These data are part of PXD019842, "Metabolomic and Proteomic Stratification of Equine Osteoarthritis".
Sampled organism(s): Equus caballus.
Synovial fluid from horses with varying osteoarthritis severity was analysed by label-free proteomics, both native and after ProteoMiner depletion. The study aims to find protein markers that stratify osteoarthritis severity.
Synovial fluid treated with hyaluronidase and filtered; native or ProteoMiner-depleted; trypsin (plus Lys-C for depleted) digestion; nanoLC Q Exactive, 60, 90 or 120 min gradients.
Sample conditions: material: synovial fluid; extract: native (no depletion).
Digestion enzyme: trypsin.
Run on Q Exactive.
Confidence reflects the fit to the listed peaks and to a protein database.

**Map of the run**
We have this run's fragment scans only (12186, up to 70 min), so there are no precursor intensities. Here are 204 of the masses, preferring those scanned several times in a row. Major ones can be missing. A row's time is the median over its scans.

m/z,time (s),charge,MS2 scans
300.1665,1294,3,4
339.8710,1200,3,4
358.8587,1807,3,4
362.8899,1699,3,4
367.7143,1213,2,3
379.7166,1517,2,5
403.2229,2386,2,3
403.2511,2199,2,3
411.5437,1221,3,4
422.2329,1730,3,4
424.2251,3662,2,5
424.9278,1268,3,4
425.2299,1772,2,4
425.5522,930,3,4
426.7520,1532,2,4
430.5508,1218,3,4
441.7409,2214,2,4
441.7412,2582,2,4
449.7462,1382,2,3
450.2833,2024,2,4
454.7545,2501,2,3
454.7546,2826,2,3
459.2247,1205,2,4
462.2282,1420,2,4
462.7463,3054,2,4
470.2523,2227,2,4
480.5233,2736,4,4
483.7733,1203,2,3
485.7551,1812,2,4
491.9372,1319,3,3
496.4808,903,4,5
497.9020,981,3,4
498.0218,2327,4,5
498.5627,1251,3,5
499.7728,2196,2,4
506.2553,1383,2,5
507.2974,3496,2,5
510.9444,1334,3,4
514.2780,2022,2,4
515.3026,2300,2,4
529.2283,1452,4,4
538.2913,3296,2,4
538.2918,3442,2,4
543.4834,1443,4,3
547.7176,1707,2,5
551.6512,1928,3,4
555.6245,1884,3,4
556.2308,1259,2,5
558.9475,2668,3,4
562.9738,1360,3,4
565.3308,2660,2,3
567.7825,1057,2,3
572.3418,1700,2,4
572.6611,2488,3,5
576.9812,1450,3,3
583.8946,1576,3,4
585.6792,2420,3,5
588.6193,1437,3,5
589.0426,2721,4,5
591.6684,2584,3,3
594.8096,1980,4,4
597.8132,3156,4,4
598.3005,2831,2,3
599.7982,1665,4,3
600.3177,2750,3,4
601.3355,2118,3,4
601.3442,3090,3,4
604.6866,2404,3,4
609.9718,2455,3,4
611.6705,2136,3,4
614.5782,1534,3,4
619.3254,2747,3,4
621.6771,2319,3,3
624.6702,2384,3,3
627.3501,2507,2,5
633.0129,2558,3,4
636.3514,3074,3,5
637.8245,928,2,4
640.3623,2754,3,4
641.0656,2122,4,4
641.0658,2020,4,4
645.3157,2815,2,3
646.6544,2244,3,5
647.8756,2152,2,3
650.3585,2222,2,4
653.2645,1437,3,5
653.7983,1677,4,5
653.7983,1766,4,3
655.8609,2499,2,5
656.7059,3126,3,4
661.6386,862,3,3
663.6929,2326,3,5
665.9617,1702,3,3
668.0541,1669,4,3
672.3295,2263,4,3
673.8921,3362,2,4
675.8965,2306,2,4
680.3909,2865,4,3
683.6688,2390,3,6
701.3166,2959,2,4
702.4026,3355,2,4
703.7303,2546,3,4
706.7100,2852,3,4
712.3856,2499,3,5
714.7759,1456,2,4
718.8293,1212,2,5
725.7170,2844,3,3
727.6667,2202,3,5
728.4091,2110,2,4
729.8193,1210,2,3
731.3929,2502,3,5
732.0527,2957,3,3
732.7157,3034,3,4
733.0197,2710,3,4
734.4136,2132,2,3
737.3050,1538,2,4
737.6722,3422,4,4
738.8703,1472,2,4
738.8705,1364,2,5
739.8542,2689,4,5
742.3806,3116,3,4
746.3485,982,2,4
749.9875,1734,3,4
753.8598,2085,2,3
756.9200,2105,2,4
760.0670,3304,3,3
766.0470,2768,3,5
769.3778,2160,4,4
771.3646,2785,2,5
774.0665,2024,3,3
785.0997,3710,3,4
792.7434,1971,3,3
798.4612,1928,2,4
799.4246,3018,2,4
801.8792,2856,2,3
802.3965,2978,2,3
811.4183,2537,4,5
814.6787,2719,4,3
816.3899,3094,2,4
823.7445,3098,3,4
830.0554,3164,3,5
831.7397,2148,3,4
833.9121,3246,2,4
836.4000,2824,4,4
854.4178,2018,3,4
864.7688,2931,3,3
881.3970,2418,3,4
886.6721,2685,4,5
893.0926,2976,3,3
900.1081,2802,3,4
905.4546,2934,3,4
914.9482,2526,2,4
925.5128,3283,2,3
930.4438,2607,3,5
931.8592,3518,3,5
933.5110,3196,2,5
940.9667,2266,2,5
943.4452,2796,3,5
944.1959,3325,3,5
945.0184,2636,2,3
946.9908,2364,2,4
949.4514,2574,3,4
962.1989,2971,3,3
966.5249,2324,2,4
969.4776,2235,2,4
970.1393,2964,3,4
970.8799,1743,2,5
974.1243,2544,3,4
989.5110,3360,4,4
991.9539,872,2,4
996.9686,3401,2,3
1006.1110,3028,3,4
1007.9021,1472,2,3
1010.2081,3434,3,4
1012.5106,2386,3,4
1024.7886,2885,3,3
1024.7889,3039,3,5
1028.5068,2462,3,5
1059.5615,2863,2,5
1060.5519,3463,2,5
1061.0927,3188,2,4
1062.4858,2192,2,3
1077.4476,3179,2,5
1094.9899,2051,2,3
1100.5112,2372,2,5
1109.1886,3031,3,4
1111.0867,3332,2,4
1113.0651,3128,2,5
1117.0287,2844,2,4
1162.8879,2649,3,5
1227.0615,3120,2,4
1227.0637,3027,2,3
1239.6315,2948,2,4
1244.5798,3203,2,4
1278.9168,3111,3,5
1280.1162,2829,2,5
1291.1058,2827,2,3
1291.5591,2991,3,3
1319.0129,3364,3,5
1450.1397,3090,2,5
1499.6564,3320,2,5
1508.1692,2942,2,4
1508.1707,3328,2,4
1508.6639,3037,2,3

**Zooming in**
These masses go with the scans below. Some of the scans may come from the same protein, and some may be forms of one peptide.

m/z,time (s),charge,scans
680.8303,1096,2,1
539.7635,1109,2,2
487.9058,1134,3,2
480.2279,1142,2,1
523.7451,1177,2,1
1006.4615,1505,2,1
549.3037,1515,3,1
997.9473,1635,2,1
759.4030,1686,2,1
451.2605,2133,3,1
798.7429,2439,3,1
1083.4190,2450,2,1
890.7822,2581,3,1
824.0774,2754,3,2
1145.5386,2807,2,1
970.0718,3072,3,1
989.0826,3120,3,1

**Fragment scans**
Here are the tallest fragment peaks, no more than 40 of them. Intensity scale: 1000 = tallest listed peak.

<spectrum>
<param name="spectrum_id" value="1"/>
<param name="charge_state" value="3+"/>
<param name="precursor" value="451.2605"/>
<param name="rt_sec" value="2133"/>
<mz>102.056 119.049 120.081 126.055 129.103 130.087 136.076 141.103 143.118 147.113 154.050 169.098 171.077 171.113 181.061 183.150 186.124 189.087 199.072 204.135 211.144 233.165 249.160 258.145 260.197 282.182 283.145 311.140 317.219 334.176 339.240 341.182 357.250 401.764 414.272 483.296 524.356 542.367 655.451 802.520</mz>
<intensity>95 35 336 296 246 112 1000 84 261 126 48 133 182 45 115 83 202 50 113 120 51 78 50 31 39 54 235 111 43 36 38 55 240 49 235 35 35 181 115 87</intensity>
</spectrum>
Rank 1: ESGLYFIK[+57.0215]PLK
How sure: moderate, 75%
Other candidates: none of these (very low, 25%)
Protein: Fibrinogen gamma chain (FGG, F6W2Y1), if the peptide is right
Marked peaks: {"147.113": "y1", "260.197": "y2", "357.250": "y3", "542.367": "y4", "655.451": "y5", "802.520": "y6", "401.764": "y6++", "483.296": "y7++", "129.103": "y1-H2O", "130.087": "y1-NH3", "339.240": "y3-H2O", "524.356": "y4-H2O", "199.072": "b2-H2O", "102.056": "a1", "189.087": "a2", "143.118": "internal-GL-CO", "171.113": "internal-GL", "183.150": "internal-PL-CO", "211.144": "internal-PL", "258.145": "internal-SGL", "283.145": "internal-YF-CO", "311.140": "internal-YF", "334.176": "internal-GLY", "120.081": "immonium F", "136.076": "immonium Y"}

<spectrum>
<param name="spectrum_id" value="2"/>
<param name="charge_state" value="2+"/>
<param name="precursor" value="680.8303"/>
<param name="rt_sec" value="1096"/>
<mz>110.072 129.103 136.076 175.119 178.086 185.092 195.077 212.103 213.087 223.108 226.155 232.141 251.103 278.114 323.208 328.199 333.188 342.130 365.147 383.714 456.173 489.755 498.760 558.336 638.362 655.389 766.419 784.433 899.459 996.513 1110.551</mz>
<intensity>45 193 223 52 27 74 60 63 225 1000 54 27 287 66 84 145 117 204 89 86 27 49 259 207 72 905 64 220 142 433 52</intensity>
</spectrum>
Rank 1: SYNPDEPPKTGR
How sure: very high, 99%
Protein: Fibrinogen gamma chain (FGG, F6W2Y1)
Marked peaks: {"175.119": "y1", "232.141": "y2", "333.188": "y3", "558.336": "y5", "655.389": "y6", "328.199": "y6++", "784.433": "y7", "899.459": "y8", "996.513": "y9", "498.760": "y9++", "1110.551": "y10", "251.103": "b2", "365.147": "b3", "638.362": "y6-NH3", "766.419": "y7-H2O", "383.714": "y7-H2O++", "489.755": "y9-H2O++", "223.108": "a2", "185.092": "internal-PD-CO", "212.103": "internal-NP", "213.087": "internal-PD", "226.155": "internal-PK", "278.114": "internal-YN", "323.208": "internal-PPK", "342.130": "internal-PDE", "456.173": "internal-NPDE", "136.076": "immonium Y"}

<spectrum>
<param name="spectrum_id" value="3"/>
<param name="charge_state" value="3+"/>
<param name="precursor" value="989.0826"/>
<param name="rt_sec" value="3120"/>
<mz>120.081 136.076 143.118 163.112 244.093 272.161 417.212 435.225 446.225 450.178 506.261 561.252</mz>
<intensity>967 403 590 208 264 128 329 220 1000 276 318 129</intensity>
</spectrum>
Rank 1: [+57.0215]-LTYAYFMGGEAGDAFDGFDFGDDPSDK
How sure: low, 40%
Other candidates: none of these (low, 60%)
Protein: Fibrinogen gamma chain (FGG, F6W2Y1), if the peptide is right
Marked peaks: {"446.225": "y4", "561.252": "y5", "272.161": "b2", "435.225": "b3", "506.261": "b4", "417.212": "b3-H2O", "143.118": "a1", "244.093": "internal-GGE", "120.081": "immonium F", "136.076": "immonium Y"}

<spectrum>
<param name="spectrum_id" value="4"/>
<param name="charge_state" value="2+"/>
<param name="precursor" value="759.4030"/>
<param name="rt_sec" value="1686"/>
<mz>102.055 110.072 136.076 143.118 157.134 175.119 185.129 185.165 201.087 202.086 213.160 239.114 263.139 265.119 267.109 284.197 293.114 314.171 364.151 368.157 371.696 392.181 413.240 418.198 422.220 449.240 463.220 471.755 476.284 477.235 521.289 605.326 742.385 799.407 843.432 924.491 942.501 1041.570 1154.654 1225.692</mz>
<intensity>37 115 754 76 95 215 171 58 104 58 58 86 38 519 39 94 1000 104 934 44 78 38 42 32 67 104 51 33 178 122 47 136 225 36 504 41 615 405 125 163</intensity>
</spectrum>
Rank 1: YEALVVTHESTIR
How sure: very high, 99%
Protein: Fibrinogen gamma chain (FGG, F6W2Y1)
Marked peaks: {"175.119": "y1", "476.284": "y4", "605.326": "y5", "742.385": "y6", "371.696": "y6++", "843.432": "y7", "422.220": "y7++", "942.501": "y8", "471.755": "y8++", "1041.570": "y9", "521.289": "y9++", "1154.654": "y10", "1225.692": "y11", "293.114": "b2", "364.151": "b3", "477.235": "b4", "924.491": "y8-H2O", "265.119": "a2", "449.240": "a4", "157.134": "internal-AL-CO", "185.129": "internal-AL", "185.165": "internal-LV-CO", "201.087": "internal-EA", "213.160": "internal-LV", "239.114": "internal-TH", "267.109": "internal-HE", "284.197": "internal-ALV", "314.171": "internal-EAL", "368.157": "internal-THE", "413.240": "internal-EALV", "102.055": "immonium E", "110.072": "immonium H", "136.076": "immonium Y"}

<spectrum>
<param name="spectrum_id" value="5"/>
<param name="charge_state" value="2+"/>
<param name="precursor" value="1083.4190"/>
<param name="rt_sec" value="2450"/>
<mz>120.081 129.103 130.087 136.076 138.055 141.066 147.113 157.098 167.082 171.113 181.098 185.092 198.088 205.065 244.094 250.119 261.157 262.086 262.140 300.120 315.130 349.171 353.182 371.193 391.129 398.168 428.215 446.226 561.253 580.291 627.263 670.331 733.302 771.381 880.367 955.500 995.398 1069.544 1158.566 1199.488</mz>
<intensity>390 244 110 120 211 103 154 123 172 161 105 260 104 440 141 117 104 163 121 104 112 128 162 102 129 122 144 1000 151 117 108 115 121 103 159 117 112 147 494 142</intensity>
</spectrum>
Rank 1: M[+15.9949]GGEAGDAFDGFDFGDDPSDK
How sure: very high, 99%
Protein: Fibrinogen gamma chain (FGG, F6W2Y1)
Marked peaks: {"147.113": "y1", "262.140": "y2", "349.171": "y3", "446.226": "y4", "561.253": "y5", "733.302": "y7", "880.367": "y8", "995.398": "y9", "1199.488": "y11", "205.065": "b2", "262.086": "b3", "391.129": "b4", "129.103": "y1-H2O", "130.087": "y1-NH3", "428.215": "y4-H2O", "141.066": "b2-CH4SO", "198.088": "b3-CH4SO", "398.168": "b5-CH4SO", "157.098": "internal-PS-CO", "167.082": "internal-PS-H2O", "185.092": "internal-PS", "244.094": "internal-GGE", "300.120": "internal-DPS", "315.130": "internal-GGEA", "120.081": "immonium F"}

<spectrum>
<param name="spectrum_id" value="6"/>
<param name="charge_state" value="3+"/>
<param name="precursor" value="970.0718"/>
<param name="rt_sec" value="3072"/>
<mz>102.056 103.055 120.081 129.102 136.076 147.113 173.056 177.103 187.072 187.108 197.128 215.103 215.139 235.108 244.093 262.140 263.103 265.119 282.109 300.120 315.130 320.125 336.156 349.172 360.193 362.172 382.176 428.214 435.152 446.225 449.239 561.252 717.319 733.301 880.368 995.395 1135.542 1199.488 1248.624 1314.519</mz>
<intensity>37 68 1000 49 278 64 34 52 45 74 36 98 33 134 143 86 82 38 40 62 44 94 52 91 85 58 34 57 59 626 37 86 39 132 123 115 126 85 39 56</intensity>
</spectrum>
Against scan 5, the neutral mass is about 742.37 Da heavier. The peaks in common include that scan's y2, y3, y4, y5, y7, y8, y9 and y11.
Rank 1: LTYAYFMGGEAGDAFDGFDFGDDPSDK
How sure: high, 90%
Protein: Fibrinogen gamma chain (FGG, F6W2Y1)
Marked peaks: {"147.113": "y1", "262.140": "y2", "349.172": "y3", "446.225": "y4", "561.252": "y5", "733.301": "y7", "880.368": "y8", "995.395": "y9", "1199.488": "y11", "1314.519": "y12", "215.139": "b2", "449.239": "b4", "129.102": "y1-H2O", "428.214": "y4-H2O", "215.103": "y4-NH3++", "197.128": "b2-H2O", "360.193": "b3-H2O", "173.056": "internal-GD", "187.072": "internal-GE", "235.108": "internal-YA", "244.093": "internal-GGE", "263.103": "internal-FD", "265.119": "internal-TY", "282.109": "internal-DPS-H2O", "300.120": "internal-DPS", "315.130": "internal-GGEA", "320.125": "internal-FDG", "336.156": "internal-TYA", "382.176": "internal-AYF", "435.152": "internal-DGFD", "102.056": "immonium E", "120.081": "immonium F", "136.076": "immonium Y"}

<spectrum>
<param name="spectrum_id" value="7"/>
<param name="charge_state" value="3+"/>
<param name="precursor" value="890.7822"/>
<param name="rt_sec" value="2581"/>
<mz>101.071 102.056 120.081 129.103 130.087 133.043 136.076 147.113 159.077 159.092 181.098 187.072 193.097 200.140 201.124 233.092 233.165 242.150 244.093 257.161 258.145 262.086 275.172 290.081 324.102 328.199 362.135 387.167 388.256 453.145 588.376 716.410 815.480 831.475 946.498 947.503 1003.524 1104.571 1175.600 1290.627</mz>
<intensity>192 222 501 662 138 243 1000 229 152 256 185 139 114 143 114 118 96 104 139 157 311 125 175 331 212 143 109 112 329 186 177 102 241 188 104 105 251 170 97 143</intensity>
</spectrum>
Rank 1: AKQQFLVYC[+57.0215]EIDATGN[+0.9840]GWTVLQK
How sure: very high, 99%
Protein: Fibrinogen gamma chain (FGG, F6W2Y1)
Marked peaks: {"147.113": "y1", "275.172": "y2", "388.256": "y3", "588.376": "y5", "831.475": "y7", "946.498": "y8", "1003.524": "y9", "1104.571": "y10", "1175.600": "y11", "1290.627": "y12", "200.140": "b2", "328.199": "b3", "716.410": "b6", "815.480": "b7", "129.103": "y1-H2O", "130.087": "y1-NH3", "257.161": "y2-H2O", "258.145": "y2-NH3", "159.077": "internal-TG", "187.072": "internal-DA", "201.124": "internal-TV", "242.150": "internal-LQ", "262.086": "internal-C[+57.0215]E-CO", "290.081": "internal-C[+57.0215]E", "324.102": "internal-YC[+57.0215]", "453.145": "internal-YC[+57.0215]E", "101.071": "immonium Q", "102.056": "immonium E", "120.081": "immonium F", "133.043": "immonium C(cam)", "136.076": "immonium Y", "159.092": "immonium W", "947.503": "y8 13C"}

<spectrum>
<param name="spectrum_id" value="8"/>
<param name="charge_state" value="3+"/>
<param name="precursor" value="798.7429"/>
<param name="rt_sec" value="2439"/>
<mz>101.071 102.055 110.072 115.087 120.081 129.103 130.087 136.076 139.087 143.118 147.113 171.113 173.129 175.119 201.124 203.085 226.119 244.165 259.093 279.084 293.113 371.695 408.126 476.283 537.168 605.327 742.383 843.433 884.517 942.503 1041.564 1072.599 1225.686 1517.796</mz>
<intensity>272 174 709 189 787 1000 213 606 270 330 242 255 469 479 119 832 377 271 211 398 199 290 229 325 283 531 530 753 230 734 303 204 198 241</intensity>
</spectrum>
Relative to scan 4, this peptide measures about 876.42 Da heavier. Shared peaks include scan 4's y4, y5, y6, y6++, y7, y8, y9 and y11.
Rank 1: M[+15.9949]MEEIVKYEALVVTHESTIR
How sure: moderate, 65%
Other candidates: MM[+15.9949]EEIVKYEALVVTHESTIR (very low, 30%)
Positional isomers that this scan does not fully resolve.
Protein: Fibrinogen gamma chain (FGG, F6W2Y1)
Marked peaks (top candidate): {"175.119": "y1", "476.283": "y4", "605.327": "y5", "742.383": "y6", "371.695": "y6++", "843.433": "y7", "942.503": "y8", "1041.564": "y9", "1225.686": "y11", "1517.796": "y13", "279.084": "b2", "408.126": "b3", "537.168": "b4", "173.129": "internal-VT-CO", "201.124": "internal-VT", "259.093": "internal-EE", "293.113": "internal-YE", "102.055": "immonium E", "110.072": "immonium H", "136.076": "immonium Y"}

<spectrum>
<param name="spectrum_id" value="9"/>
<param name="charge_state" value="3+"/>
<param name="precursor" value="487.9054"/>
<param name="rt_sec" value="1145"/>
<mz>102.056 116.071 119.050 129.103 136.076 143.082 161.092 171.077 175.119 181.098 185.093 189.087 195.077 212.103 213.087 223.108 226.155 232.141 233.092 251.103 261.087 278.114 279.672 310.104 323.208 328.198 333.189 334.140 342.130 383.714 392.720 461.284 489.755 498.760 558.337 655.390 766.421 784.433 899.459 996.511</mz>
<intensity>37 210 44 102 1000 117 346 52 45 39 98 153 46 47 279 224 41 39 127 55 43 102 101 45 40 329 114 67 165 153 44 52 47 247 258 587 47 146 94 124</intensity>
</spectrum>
Compared with scan 2, the neutral mass is about 101.05 Da heavier. Shared peaks include scan 2's y3, y5, y6, y6++, y7, y8, y9 and y9++.
Rank 1: TSYNPDEPPKTGR
How sure: very high, 99%
Protein: Fibrinogen gamma chain (FGG, F6W2Y1)
Marked peaks: {"175.119": "y1", "232.141": "y2", "333.189": "y3", "461.284": "y4", "558.337": "y5", "279.672": "y5++", "655.390": "y6", "328.198": "y6++", "784.433": "y7", "392.720": "y7++", "899.459": "y8", "996.511": "y9", "498.760": "y9++", "189.087": "b2", "766.421": "y7-H2O", "383.714": "y7-H2O++", "489.755": "y9-H2O++", "171.077": "b2-H2O", "334.140": "b3-H2O", "161.092": "a2", "185.093": "internal-PD-CO", "212.103": "internal-NP", "213.087": "internal-PD", "223.108": "internal-SY-CO", "226.155": "internal-PK", "233.092": "internal-SY-H2O", "251.103": "internal-SY", "278.114": "internal-YN", "323.208": "internal-PPK", "342.130": "internal-PDE", "102.056": "immonium E", "136.076": "immonium Y"}

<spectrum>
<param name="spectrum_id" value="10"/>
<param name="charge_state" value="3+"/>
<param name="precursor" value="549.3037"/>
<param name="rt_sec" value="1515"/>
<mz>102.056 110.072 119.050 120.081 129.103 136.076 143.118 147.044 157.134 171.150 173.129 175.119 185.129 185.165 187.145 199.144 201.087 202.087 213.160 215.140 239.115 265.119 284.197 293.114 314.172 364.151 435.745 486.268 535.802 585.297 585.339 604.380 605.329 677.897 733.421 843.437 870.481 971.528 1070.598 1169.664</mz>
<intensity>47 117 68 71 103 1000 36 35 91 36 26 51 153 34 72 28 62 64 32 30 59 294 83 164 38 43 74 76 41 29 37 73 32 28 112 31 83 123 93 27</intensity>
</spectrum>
Rank 1: no peptide assigned

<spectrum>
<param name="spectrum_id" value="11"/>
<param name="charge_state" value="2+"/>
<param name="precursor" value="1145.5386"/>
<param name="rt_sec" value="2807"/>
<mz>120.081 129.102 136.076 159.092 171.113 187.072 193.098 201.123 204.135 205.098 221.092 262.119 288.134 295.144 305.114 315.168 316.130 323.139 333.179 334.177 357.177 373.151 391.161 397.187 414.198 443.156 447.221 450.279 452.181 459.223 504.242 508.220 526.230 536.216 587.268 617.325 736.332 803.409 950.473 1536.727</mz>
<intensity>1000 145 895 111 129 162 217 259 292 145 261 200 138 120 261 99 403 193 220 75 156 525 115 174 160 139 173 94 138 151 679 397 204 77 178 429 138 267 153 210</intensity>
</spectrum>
Rank 1: EGFGYLSPTGTTEFWLGNE[+57.0215]K
How sure: very low, 25%
Other candidates: EGFGYLSPTGTTEFWLGNEK[+57.0215] (very low, 15%); none of these (low, 60%)
Positional isomers that this scan does not fully resolve.
Protein: Fibrinogen gamma chain (FGG, F6W2Y1), if the peptide is right
Marked peaks (top candidate): {"333.179": "y2", "447.221": "y3", "504.242": "y4", "617.325": "y5", "803.409": "y6", "950.473": "y7", "1536.727": "y13", "187.072": "b2", "391.161": "b4", "129.102": "y1-H2O", "315.168": "y2-H2O", "316.130": "b3-H2O", "373.151": "b4-H2O", "536.216": "b5-H2O", "736.332": "b7-H2O", "171.113": "internal-LG", "193.098": "internal-GY-CO", "201.123": "internal-LS", "205.098": "internal-GF", "221.092": "internal-GY", "262.119": "internal-GFG", "334.177": "internal-GYL", "357.177": "internal-PTGT", "587.268": "internal-PTGTTE", "120.081": "immonium F", "136.076": "immonium Y", "159.092": "immonium W"}

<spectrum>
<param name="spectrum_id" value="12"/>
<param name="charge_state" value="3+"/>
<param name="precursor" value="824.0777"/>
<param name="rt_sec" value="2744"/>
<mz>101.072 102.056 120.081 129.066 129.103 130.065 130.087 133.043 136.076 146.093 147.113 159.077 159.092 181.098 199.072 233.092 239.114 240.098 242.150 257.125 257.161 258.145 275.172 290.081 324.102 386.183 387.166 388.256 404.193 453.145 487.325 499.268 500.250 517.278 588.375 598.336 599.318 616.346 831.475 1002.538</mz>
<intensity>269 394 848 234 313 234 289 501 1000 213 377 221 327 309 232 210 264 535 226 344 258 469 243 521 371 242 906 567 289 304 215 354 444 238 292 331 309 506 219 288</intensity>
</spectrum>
Against scan 7, this peptide measures about 200.11 Da lighter. Shared peaks include that scan's y1, y2, y3, y5 and y7.
Rank 1: QQFLVYC[+57.0215]EIDATGNGWTVLQK
How sure: very high, 99%
Protein: Fibrinogen gamma chain (FGG, F6W2Y1)
Marked peaks: {"147.113": "y1", "275.172": "y2", "388.256": "y3", "487.325": "y4", "588.375": "y5", "831.475": "y7", "1002.538": "y9", "257.125": "b2", "404.193": "b3", "517.278": "b4", "616.346": "b5", "129.103": "y1-H2O", "130.087": "y1-NH3", "257.161": "y2-H2O", "258.145": "y2-NH3", "239.114": "b2-H2O", "240.098": "b2-NH3", "386.183": "b3-H2O", "387.166": "b3-NH3", "499.268": "b4-H2O", "500.250": "b4-NH3", "598.336": "b5-H2O", "599.318": "b5-NH3", "101.072": "a1", "159.077": "internal-TG", "242.150": "internal-LQ", "290.081": "internal-C[+57.0215]E", "324.102": "internal-YC[+57.0215]", "453.145": "internal-YC[+57.0215]E", "102.056": "immonium E", "120.081": "immonium F", "133.043": "immonium C(cam)", "136.076": "immonium Y", "159.092": "immonium W"}

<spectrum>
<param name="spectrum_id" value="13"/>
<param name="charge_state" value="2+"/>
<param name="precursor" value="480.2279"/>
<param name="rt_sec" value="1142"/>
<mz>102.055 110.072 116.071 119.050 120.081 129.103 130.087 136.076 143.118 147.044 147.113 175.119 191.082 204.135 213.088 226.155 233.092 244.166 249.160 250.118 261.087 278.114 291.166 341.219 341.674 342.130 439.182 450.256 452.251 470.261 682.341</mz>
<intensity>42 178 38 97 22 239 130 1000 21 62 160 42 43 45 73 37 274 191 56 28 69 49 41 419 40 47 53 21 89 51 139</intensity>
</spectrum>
Rank 1: YNPDEPPK
How sure: very high, 99%
Protein: Fibrinogen gamma chain (FGG, F6W2Y1)
Marked peaks: {"147.113": "y1", "244.166": "y2", "341.219": "y3", "470.261": "y4", "682.341": "y6", "341.674": "y6++", "278.114": "b2", "129.103": "y1-H2O", "130.087": "y1-NH3", "226.155": "y2-H2O", "452.251": "y4-H2O", "261.087": "b2-NH3", "250.118": "a2", "213.088": "internal-PD", "342.130": "internal-PDE", "439.182": "internal-PDEP", "102.055": "immonium E", "136.076": "immonium Y"}

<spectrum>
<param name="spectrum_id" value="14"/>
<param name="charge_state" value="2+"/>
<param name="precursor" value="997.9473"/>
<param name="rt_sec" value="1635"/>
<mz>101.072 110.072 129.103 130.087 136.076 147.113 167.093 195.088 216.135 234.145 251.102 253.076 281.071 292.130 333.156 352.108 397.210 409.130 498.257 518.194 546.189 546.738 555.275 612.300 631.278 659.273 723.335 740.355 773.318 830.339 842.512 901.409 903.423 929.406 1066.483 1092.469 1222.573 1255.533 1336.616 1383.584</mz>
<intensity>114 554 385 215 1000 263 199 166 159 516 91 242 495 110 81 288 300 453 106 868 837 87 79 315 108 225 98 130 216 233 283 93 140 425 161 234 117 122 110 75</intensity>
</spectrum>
Rank 1: C[+39.9949]HAGHLNGVYYQGGTYSK
How sure: moderate, 75%
Other candidates: none of these (very low, 25%)
Protein: Fibrinogen gamma chain (FGG, F6W2Y1), if the peptide is right
Marked peaks: {"147.113": "y1", "234.145": "y2", "397.210": "y3", "498.257": "y4", "555.275": "y5", "612.300": "y6", "740.355": "y7", "903.423": "y8", "1066.483": "y9", "1222.573": "y11", "1336.616": "y12", "281.071": "b2", "352.108": "b3", "409.130": "b4", "546.189": "b5", "659.273": "b6", "773.318": "b7", "830.339": "b8", "929.406": "b9", "1092.469": "b10", "546.738": "b10++", "1255.533": "b11", "1383.584": "b12", "129.103": "y1-H2O", "130.087": "y1-NH3", "216.135": "y2-H2O", "723.335": "y7-NH3", "253.076": "a2", "518.194": "a5", "631.278": "a6", "901.409": "a9", "167.093": "internal-GH-CO", "195.088": "internal-GH", "251.102": "internal-YS", "292.130": "internal-YQ", "101.072": "immonium Q", "110.072": "immonium H", "136.076": "immonium Y"}

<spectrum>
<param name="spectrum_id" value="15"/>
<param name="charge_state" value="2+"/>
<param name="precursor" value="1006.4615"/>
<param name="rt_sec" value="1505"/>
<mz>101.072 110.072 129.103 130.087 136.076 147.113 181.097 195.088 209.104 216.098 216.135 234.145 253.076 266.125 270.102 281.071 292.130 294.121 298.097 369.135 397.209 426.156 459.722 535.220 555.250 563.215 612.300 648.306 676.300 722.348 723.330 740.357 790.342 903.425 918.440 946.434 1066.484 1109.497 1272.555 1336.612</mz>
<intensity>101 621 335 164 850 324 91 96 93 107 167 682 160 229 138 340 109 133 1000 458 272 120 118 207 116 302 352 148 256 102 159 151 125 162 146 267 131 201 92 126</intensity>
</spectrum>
Rank 1: C[+57.0215]HAGHLNGVYYQGGTYSK
How sure: very high, 99%
Protein: Fibrinogen gamma chain (FGG, F6W2Y1)
Marked peaks: {"147.113": "y1", "234.145": "y2", "397.209": "y3", "612.300": "y6", "740.357": "y7", "903.425": "y8", "1066.484": "y9", "1336.612": "y12", "298.097": "b2", "369.135": "b3", "426.156": "b4", "563.215": "b5", "676.300": "b6", "790.342": "b7", "946.434": "b9", "1109.497": "b10", "555.250": "b10++", "1272.555": "b11", "129.103": "y1-H2O", "130.087": "y1-NH3", "216.135": "y2-H2O", "722.348": "y7-H2O", "723.330": "y7-NH3", "270.102": "a2", "535.220": "a5", "648.306": "a6", "918.440": "a9", "195.088": "internal-GH", "209.104": "internal-HA", "216.098": "internal-GGT", "266.125": "internal-HAG", "292.130": "internal-YQ", "101.072": "immonium Q", "110.072": "immonium H", "136.076": "immonium Y"}

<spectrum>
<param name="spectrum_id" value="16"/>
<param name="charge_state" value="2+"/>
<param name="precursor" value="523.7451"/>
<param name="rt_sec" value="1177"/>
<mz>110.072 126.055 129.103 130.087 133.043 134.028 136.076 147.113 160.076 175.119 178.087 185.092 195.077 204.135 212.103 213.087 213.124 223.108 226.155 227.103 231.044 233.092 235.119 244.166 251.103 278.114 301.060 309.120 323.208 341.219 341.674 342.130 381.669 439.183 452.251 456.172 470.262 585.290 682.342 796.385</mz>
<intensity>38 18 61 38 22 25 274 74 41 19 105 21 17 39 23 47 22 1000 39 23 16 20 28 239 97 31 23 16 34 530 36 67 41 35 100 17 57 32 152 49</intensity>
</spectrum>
Against scan 13, the neutral mass is about 87.03 Da heavier. Recurring here: that scan's y1, y2, y3, y4, y6 and y6++.
Rank 1: SYNPDEPPK
How sure: very high, 99%
Protein: Fibrinogen gamma chain (FGG, F6W2Y1)
Marked peaks: {"147.113": "y1", "244.166": "y2", "341.219": "y3", "470.262": "y4", "585.290": "y5", "682.342": "y6", "341.674": "y6++", "796.385": "y7", "251.103": "b2", "129.103": "y1-H2O", "130.087": "y1-NH3", "226.155": "y2-H2O", "323.208": "y3-H2O", "452.251": "y4-H2O", "233.092": "b2-H2O", "223.108": "a2", "185.092": "internal-PD-CO", "212.103": "internal-NP", "213.087": "internal-PD", "227.103": "internal-EP", "278.114": "internal-YN", "342.130": "internal-PDE", "439.183": "internal-PDEP", "456.172": "internal-NPDE", "136.076": "immonium Y"}

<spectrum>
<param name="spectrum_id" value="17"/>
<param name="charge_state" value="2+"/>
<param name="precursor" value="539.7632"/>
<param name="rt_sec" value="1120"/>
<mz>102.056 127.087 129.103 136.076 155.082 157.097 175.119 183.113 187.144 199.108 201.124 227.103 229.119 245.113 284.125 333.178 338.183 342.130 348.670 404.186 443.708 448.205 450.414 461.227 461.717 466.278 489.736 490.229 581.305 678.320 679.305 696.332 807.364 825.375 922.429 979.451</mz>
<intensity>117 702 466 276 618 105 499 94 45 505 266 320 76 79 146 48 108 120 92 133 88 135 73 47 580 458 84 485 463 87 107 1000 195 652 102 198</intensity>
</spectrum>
Rank 1: VGPEN[+0.9840]DKYR
How sure: very high, 99%
Protein: Fibrinogen gamma chain (FGG, F6W2Y1)
Marked peaks: {"175.119": "y1", "338.183": "y2", "466.278": "y3", "581.305": "y4", "696.332": "y5", "348.670": "y5++", "825.375": "y6", "922.429": "y7", "461.717": "y7++", "979.451": "y8", "490.229": "y8++", "157.097": "b2", "678.320": "y5-H2O", "679.305": "y5-NH3", "807.364": "y6-H2O", "404.186": "y6-H2O++", "129.103": "a2", "127.087": "internal-GP-CO", "155.082": "internal-GP", "199.108": "internal-PE-CO", "227.103": "internal-PE", "284.125": "internal-GPE", "342.130": "internal-PEN[+0.9840]", "102.056": "immonium E", "136.076": "immonium Y"}

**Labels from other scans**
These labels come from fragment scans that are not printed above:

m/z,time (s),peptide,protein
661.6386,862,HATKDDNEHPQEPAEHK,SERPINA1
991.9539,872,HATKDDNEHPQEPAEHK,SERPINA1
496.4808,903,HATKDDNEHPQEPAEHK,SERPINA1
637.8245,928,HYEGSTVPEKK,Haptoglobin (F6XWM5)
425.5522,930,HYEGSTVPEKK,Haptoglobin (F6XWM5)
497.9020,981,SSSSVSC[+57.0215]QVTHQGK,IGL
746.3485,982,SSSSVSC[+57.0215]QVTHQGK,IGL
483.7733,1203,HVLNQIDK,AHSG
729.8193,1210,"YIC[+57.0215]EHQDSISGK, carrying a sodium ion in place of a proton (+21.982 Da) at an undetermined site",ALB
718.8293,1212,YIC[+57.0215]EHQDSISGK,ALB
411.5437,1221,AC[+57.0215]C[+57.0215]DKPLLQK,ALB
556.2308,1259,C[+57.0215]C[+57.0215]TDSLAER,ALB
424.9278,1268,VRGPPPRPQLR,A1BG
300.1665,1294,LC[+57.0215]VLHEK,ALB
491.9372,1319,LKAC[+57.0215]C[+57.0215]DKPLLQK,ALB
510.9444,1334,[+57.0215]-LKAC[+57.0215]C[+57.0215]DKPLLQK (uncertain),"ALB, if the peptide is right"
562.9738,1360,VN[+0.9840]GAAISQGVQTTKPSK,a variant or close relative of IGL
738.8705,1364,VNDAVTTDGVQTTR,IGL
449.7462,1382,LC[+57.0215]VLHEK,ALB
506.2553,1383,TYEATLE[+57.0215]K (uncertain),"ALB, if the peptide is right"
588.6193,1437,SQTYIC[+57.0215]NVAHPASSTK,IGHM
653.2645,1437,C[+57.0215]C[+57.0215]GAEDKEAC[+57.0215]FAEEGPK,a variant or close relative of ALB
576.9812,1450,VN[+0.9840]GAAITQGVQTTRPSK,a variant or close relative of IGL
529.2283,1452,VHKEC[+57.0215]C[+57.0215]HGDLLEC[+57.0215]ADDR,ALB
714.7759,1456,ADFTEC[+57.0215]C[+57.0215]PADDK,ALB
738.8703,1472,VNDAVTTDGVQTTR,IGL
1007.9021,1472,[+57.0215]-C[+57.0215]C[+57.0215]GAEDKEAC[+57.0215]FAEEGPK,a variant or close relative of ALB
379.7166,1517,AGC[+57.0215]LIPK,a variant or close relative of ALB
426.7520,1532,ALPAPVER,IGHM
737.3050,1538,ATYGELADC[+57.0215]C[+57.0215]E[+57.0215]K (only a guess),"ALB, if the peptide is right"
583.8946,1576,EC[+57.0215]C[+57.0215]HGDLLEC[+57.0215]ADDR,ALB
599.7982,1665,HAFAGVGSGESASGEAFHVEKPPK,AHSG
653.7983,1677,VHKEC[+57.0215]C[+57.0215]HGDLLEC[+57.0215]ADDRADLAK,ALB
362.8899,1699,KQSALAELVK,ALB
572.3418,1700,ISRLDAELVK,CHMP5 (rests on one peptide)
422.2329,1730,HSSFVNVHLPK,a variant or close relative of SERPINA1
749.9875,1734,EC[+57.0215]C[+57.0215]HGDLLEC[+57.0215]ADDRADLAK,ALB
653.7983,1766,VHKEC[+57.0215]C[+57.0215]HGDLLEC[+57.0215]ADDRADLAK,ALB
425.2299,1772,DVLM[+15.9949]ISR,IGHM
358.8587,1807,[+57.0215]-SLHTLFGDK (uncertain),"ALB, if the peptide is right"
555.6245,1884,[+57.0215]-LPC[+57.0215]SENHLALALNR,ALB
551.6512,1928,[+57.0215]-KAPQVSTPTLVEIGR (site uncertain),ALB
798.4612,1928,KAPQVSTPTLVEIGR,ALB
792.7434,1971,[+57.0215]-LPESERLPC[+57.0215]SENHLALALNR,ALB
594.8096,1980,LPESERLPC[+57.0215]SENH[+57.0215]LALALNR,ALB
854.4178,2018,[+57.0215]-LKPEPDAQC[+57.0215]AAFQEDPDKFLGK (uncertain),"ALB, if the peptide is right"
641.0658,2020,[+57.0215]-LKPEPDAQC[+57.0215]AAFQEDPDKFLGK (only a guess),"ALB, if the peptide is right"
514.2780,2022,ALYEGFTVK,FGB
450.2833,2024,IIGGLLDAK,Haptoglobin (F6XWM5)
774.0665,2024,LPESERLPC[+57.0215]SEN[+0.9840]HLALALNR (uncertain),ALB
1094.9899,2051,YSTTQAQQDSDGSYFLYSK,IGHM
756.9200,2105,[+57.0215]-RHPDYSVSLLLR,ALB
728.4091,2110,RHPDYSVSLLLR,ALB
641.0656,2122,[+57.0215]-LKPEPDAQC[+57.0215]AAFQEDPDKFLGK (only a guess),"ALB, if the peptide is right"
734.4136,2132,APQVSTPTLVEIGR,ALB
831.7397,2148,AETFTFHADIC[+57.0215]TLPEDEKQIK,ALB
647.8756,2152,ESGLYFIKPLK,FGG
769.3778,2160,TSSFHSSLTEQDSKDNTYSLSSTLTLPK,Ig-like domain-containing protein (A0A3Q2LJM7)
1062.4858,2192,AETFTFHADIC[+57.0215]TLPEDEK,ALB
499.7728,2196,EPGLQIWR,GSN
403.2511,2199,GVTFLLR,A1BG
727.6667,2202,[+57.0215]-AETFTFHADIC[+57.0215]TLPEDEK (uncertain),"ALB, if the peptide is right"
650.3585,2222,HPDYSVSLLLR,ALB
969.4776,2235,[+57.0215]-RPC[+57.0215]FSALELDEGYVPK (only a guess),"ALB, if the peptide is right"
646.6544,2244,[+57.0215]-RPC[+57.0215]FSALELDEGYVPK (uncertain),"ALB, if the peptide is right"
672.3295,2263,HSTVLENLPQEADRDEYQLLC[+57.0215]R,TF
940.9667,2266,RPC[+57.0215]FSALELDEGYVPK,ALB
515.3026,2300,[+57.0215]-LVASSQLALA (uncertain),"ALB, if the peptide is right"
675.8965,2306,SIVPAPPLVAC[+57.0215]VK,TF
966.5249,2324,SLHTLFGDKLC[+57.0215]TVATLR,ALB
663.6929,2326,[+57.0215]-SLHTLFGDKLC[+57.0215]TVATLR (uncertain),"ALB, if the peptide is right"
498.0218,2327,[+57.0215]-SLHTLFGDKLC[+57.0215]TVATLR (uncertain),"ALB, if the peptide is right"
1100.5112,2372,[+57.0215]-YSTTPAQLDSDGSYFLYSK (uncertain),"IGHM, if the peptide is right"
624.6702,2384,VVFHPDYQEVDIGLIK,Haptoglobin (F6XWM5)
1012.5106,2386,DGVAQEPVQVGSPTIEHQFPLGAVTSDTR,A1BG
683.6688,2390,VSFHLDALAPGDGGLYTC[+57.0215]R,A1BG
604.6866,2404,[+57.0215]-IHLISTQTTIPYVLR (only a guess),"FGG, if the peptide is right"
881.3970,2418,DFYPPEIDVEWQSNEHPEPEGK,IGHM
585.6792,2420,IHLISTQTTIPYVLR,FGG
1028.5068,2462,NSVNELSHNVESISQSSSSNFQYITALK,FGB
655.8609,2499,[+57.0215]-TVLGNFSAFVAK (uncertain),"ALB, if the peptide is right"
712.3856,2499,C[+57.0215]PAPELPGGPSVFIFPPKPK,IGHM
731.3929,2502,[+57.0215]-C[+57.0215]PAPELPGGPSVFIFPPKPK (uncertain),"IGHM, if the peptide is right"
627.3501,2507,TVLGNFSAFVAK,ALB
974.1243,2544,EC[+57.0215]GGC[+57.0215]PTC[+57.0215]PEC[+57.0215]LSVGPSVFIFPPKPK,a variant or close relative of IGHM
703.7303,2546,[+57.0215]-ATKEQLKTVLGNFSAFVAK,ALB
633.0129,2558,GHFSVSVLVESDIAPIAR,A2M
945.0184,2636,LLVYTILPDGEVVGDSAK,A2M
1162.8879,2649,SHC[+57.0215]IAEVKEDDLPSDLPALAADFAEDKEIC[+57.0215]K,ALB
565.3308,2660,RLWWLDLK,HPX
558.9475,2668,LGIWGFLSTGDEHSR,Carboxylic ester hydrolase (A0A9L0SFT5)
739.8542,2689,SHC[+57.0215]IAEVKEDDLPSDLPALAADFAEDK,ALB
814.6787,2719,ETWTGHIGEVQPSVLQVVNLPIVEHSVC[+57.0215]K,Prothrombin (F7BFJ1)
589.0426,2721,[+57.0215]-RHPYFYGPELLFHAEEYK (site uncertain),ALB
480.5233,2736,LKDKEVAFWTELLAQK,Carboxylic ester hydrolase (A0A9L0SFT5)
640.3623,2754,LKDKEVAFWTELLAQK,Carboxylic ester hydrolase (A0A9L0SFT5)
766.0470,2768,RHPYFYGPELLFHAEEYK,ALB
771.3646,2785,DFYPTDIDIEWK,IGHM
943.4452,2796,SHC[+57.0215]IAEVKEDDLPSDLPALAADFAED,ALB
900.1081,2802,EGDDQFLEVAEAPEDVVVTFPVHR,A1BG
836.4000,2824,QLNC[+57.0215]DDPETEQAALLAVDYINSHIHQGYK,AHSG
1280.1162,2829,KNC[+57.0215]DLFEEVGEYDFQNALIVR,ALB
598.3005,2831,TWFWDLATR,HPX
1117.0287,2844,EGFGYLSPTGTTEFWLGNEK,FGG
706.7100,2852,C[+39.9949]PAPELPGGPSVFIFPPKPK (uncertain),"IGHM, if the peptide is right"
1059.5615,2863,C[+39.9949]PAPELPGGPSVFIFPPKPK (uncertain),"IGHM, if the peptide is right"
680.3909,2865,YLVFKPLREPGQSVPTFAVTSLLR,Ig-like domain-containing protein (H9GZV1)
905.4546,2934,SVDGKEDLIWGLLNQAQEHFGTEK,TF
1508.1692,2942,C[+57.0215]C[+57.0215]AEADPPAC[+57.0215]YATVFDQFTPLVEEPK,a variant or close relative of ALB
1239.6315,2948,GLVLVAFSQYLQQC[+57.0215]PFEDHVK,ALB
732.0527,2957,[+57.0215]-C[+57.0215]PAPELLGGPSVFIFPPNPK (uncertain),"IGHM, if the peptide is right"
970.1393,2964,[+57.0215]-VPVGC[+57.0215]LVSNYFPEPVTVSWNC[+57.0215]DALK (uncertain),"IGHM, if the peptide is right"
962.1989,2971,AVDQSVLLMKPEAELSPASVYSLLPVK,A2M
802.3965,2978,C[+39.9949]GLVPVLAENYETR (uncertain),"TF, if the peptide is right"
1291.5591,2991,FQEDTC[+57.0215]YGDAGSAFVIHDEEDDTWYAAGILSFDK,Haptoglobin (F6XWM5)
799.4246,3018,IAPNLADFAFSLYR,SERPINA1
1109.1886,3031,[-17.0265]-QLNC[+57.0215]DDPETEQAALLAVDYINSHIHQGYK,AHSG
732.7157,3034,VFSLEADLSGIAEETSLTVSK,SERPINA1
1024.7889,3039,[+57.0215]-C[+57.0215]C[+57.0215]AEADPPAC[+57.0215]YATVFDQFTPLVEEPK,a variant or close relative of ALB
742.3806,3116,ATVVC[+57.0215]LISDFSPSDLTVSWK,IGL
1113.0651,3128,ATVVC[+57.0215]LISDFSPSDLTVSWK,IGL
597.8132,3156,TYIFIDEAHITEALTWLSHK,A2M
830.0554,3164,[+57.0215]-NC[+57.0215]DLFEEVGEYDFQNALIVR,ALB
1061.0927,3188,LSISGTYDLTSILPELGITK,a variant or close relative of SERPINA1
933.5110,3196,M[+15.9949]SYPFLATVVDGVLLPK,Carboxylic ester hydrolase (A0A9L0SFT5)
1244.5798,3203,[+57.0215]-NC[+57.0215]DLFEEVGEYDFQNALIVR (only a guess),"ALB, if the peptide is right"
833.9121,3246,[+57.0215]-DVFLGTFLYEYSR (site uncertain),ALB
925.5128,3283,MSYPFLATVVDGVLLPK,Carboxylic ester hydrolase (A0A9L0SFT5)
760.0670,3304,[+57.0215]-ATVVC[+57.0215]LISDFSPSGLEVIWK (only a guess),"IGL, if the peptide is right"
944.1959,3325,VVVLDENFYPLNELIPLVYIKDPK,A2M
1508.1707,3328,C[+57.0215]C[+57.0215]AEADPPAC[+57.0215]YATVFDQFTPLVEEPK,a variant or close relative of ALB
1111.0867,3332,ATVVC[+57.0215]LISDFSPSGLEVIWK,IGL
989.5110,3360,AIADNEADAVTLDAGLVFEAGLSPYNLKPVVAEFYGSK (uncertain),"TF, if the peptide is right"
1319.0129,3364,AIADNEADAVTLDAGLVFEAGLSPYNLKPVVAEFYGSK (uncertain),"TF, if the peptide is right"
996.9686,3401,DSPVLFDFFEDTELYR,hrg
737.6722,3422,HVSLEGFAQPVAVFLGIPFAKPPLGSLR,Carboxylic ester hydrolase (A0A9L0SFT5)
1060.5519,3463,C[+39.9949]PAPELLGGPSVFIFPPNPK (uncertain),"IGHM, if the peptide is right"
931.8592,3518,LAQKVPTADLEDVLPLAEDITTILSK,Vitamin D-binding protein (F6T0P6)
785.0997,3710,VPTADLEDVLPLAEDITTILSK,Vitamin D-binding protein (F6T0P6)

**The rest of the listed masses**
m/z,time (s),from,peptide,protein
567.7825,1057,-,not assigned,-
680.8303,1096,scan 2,SYNPDEPPKTGR,FGG
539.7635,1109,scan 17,VGPEN[+0.9840]DKYR,FGG
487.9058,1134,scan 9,TSYNPDEPPKTGR,FGG
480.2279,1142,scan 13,YNPDEPPK,FGG
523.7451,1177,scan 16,SYNPDEPPK,FGG
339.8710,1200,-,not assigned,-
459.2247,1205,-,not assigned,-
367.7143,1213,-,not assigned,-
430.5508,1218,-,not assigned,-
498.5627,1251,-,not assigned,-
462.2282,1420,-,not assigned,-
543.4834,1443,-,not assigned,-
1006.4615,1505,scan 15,C[+57.0215]HAGHLNGVYYQGGTYSK,FGG
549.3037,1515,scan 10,not assigned,-
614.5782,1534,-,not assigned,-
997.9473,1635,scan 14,C[+39.9949]HAGHLNGVYYQGGTYSK (uncertain),"FGG, if the peptide is right"
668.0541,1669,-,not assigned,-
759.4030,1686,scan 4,YEALVVTHESTIR,FGG
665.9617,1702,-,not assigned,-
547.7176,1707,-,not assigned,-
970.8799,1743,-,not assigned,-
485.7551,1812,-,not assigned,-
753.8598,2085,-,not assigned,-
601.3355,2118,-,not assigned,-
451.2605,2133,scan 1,ESGLYFIK[+57.0215]PLK (uncertain),"FGG, if the peptide is right"
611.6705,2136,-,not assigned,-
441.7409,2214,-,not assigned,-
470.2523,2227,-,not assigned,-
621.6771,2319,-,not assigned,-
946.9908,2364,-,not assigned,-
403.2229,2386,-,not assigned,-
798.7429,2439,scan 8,M[+15.9949]MEEIVKYEALVVTHESTIR (site uncertain),FGG
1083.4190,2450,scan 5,M[+15.9949]GGEAGDAFDGFDFGDDPSDK,FGG
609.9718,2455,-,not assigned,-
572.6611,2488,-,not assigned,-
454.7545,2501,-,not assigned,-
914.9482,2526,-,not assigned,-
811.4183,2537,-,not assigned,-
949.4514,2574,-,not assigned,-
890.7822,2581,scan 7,AKQQFLVYC[+57.0215]EIDATGN[+0.9840]GWTVLQK,FGG
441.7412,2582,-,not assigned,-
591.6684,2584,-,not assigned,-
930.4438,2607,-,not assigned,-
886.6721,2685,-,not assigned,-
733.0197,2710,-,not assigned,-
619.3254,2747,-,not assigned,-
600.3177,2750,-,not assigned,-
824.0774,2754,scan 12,QQFLVYC[+57.0215]EIDATGNGWTVLQK,FGG
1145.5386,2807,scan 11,EGFGYLSPTGTTEFWLGNE[+57.0215]K (only a guess),"FGG, if the peptide is right"
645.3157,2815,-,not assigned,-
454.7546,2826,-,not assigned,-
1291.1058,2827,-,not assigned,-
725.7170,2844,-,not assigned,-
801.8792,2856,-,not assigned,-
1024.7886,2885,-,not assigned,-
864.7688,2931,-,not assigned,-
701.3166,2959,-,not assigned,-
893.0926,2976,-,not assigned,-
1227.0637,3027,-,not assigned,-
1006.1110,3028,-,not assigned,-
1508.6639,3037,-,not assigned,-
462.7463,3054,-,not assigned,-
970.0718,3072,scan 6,LTYAYFMGGEAGDAFDGFDFGDDPSDK,FGG
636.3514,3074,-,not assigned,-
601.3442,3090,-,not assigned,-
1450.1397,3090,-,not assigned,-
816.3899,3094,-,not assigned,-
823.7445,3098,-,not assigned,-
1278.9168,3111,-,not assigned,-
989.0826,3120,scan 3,[+57.0215]-LTYAYFMGGEAGDAFDGFDFGDDPSDK (only a guess),"FGG, if the peptide is right"
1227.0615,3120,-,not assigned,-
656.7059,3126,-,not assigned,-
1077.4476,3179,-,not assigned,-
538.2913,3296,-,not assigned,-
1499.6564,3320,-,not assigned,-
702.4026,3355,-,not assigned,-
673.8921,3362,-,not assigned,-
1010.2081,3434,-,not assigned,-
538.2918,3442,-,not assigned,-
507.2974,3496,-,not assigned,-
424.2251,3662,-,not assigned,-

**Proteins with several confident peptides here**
- Scans 2, 4, 5, 6, 7, 8, 9, 12, 13, 15, 16 and 17: 12 peptides of Fibrinogen gamma chain (FGG, F6W2Y1). These scans cover residues 92-104, 115-134, 207-229, 300-335 and 372-389 of its 444 residues. Scans 1, 3, 11 and 14 may belong here too.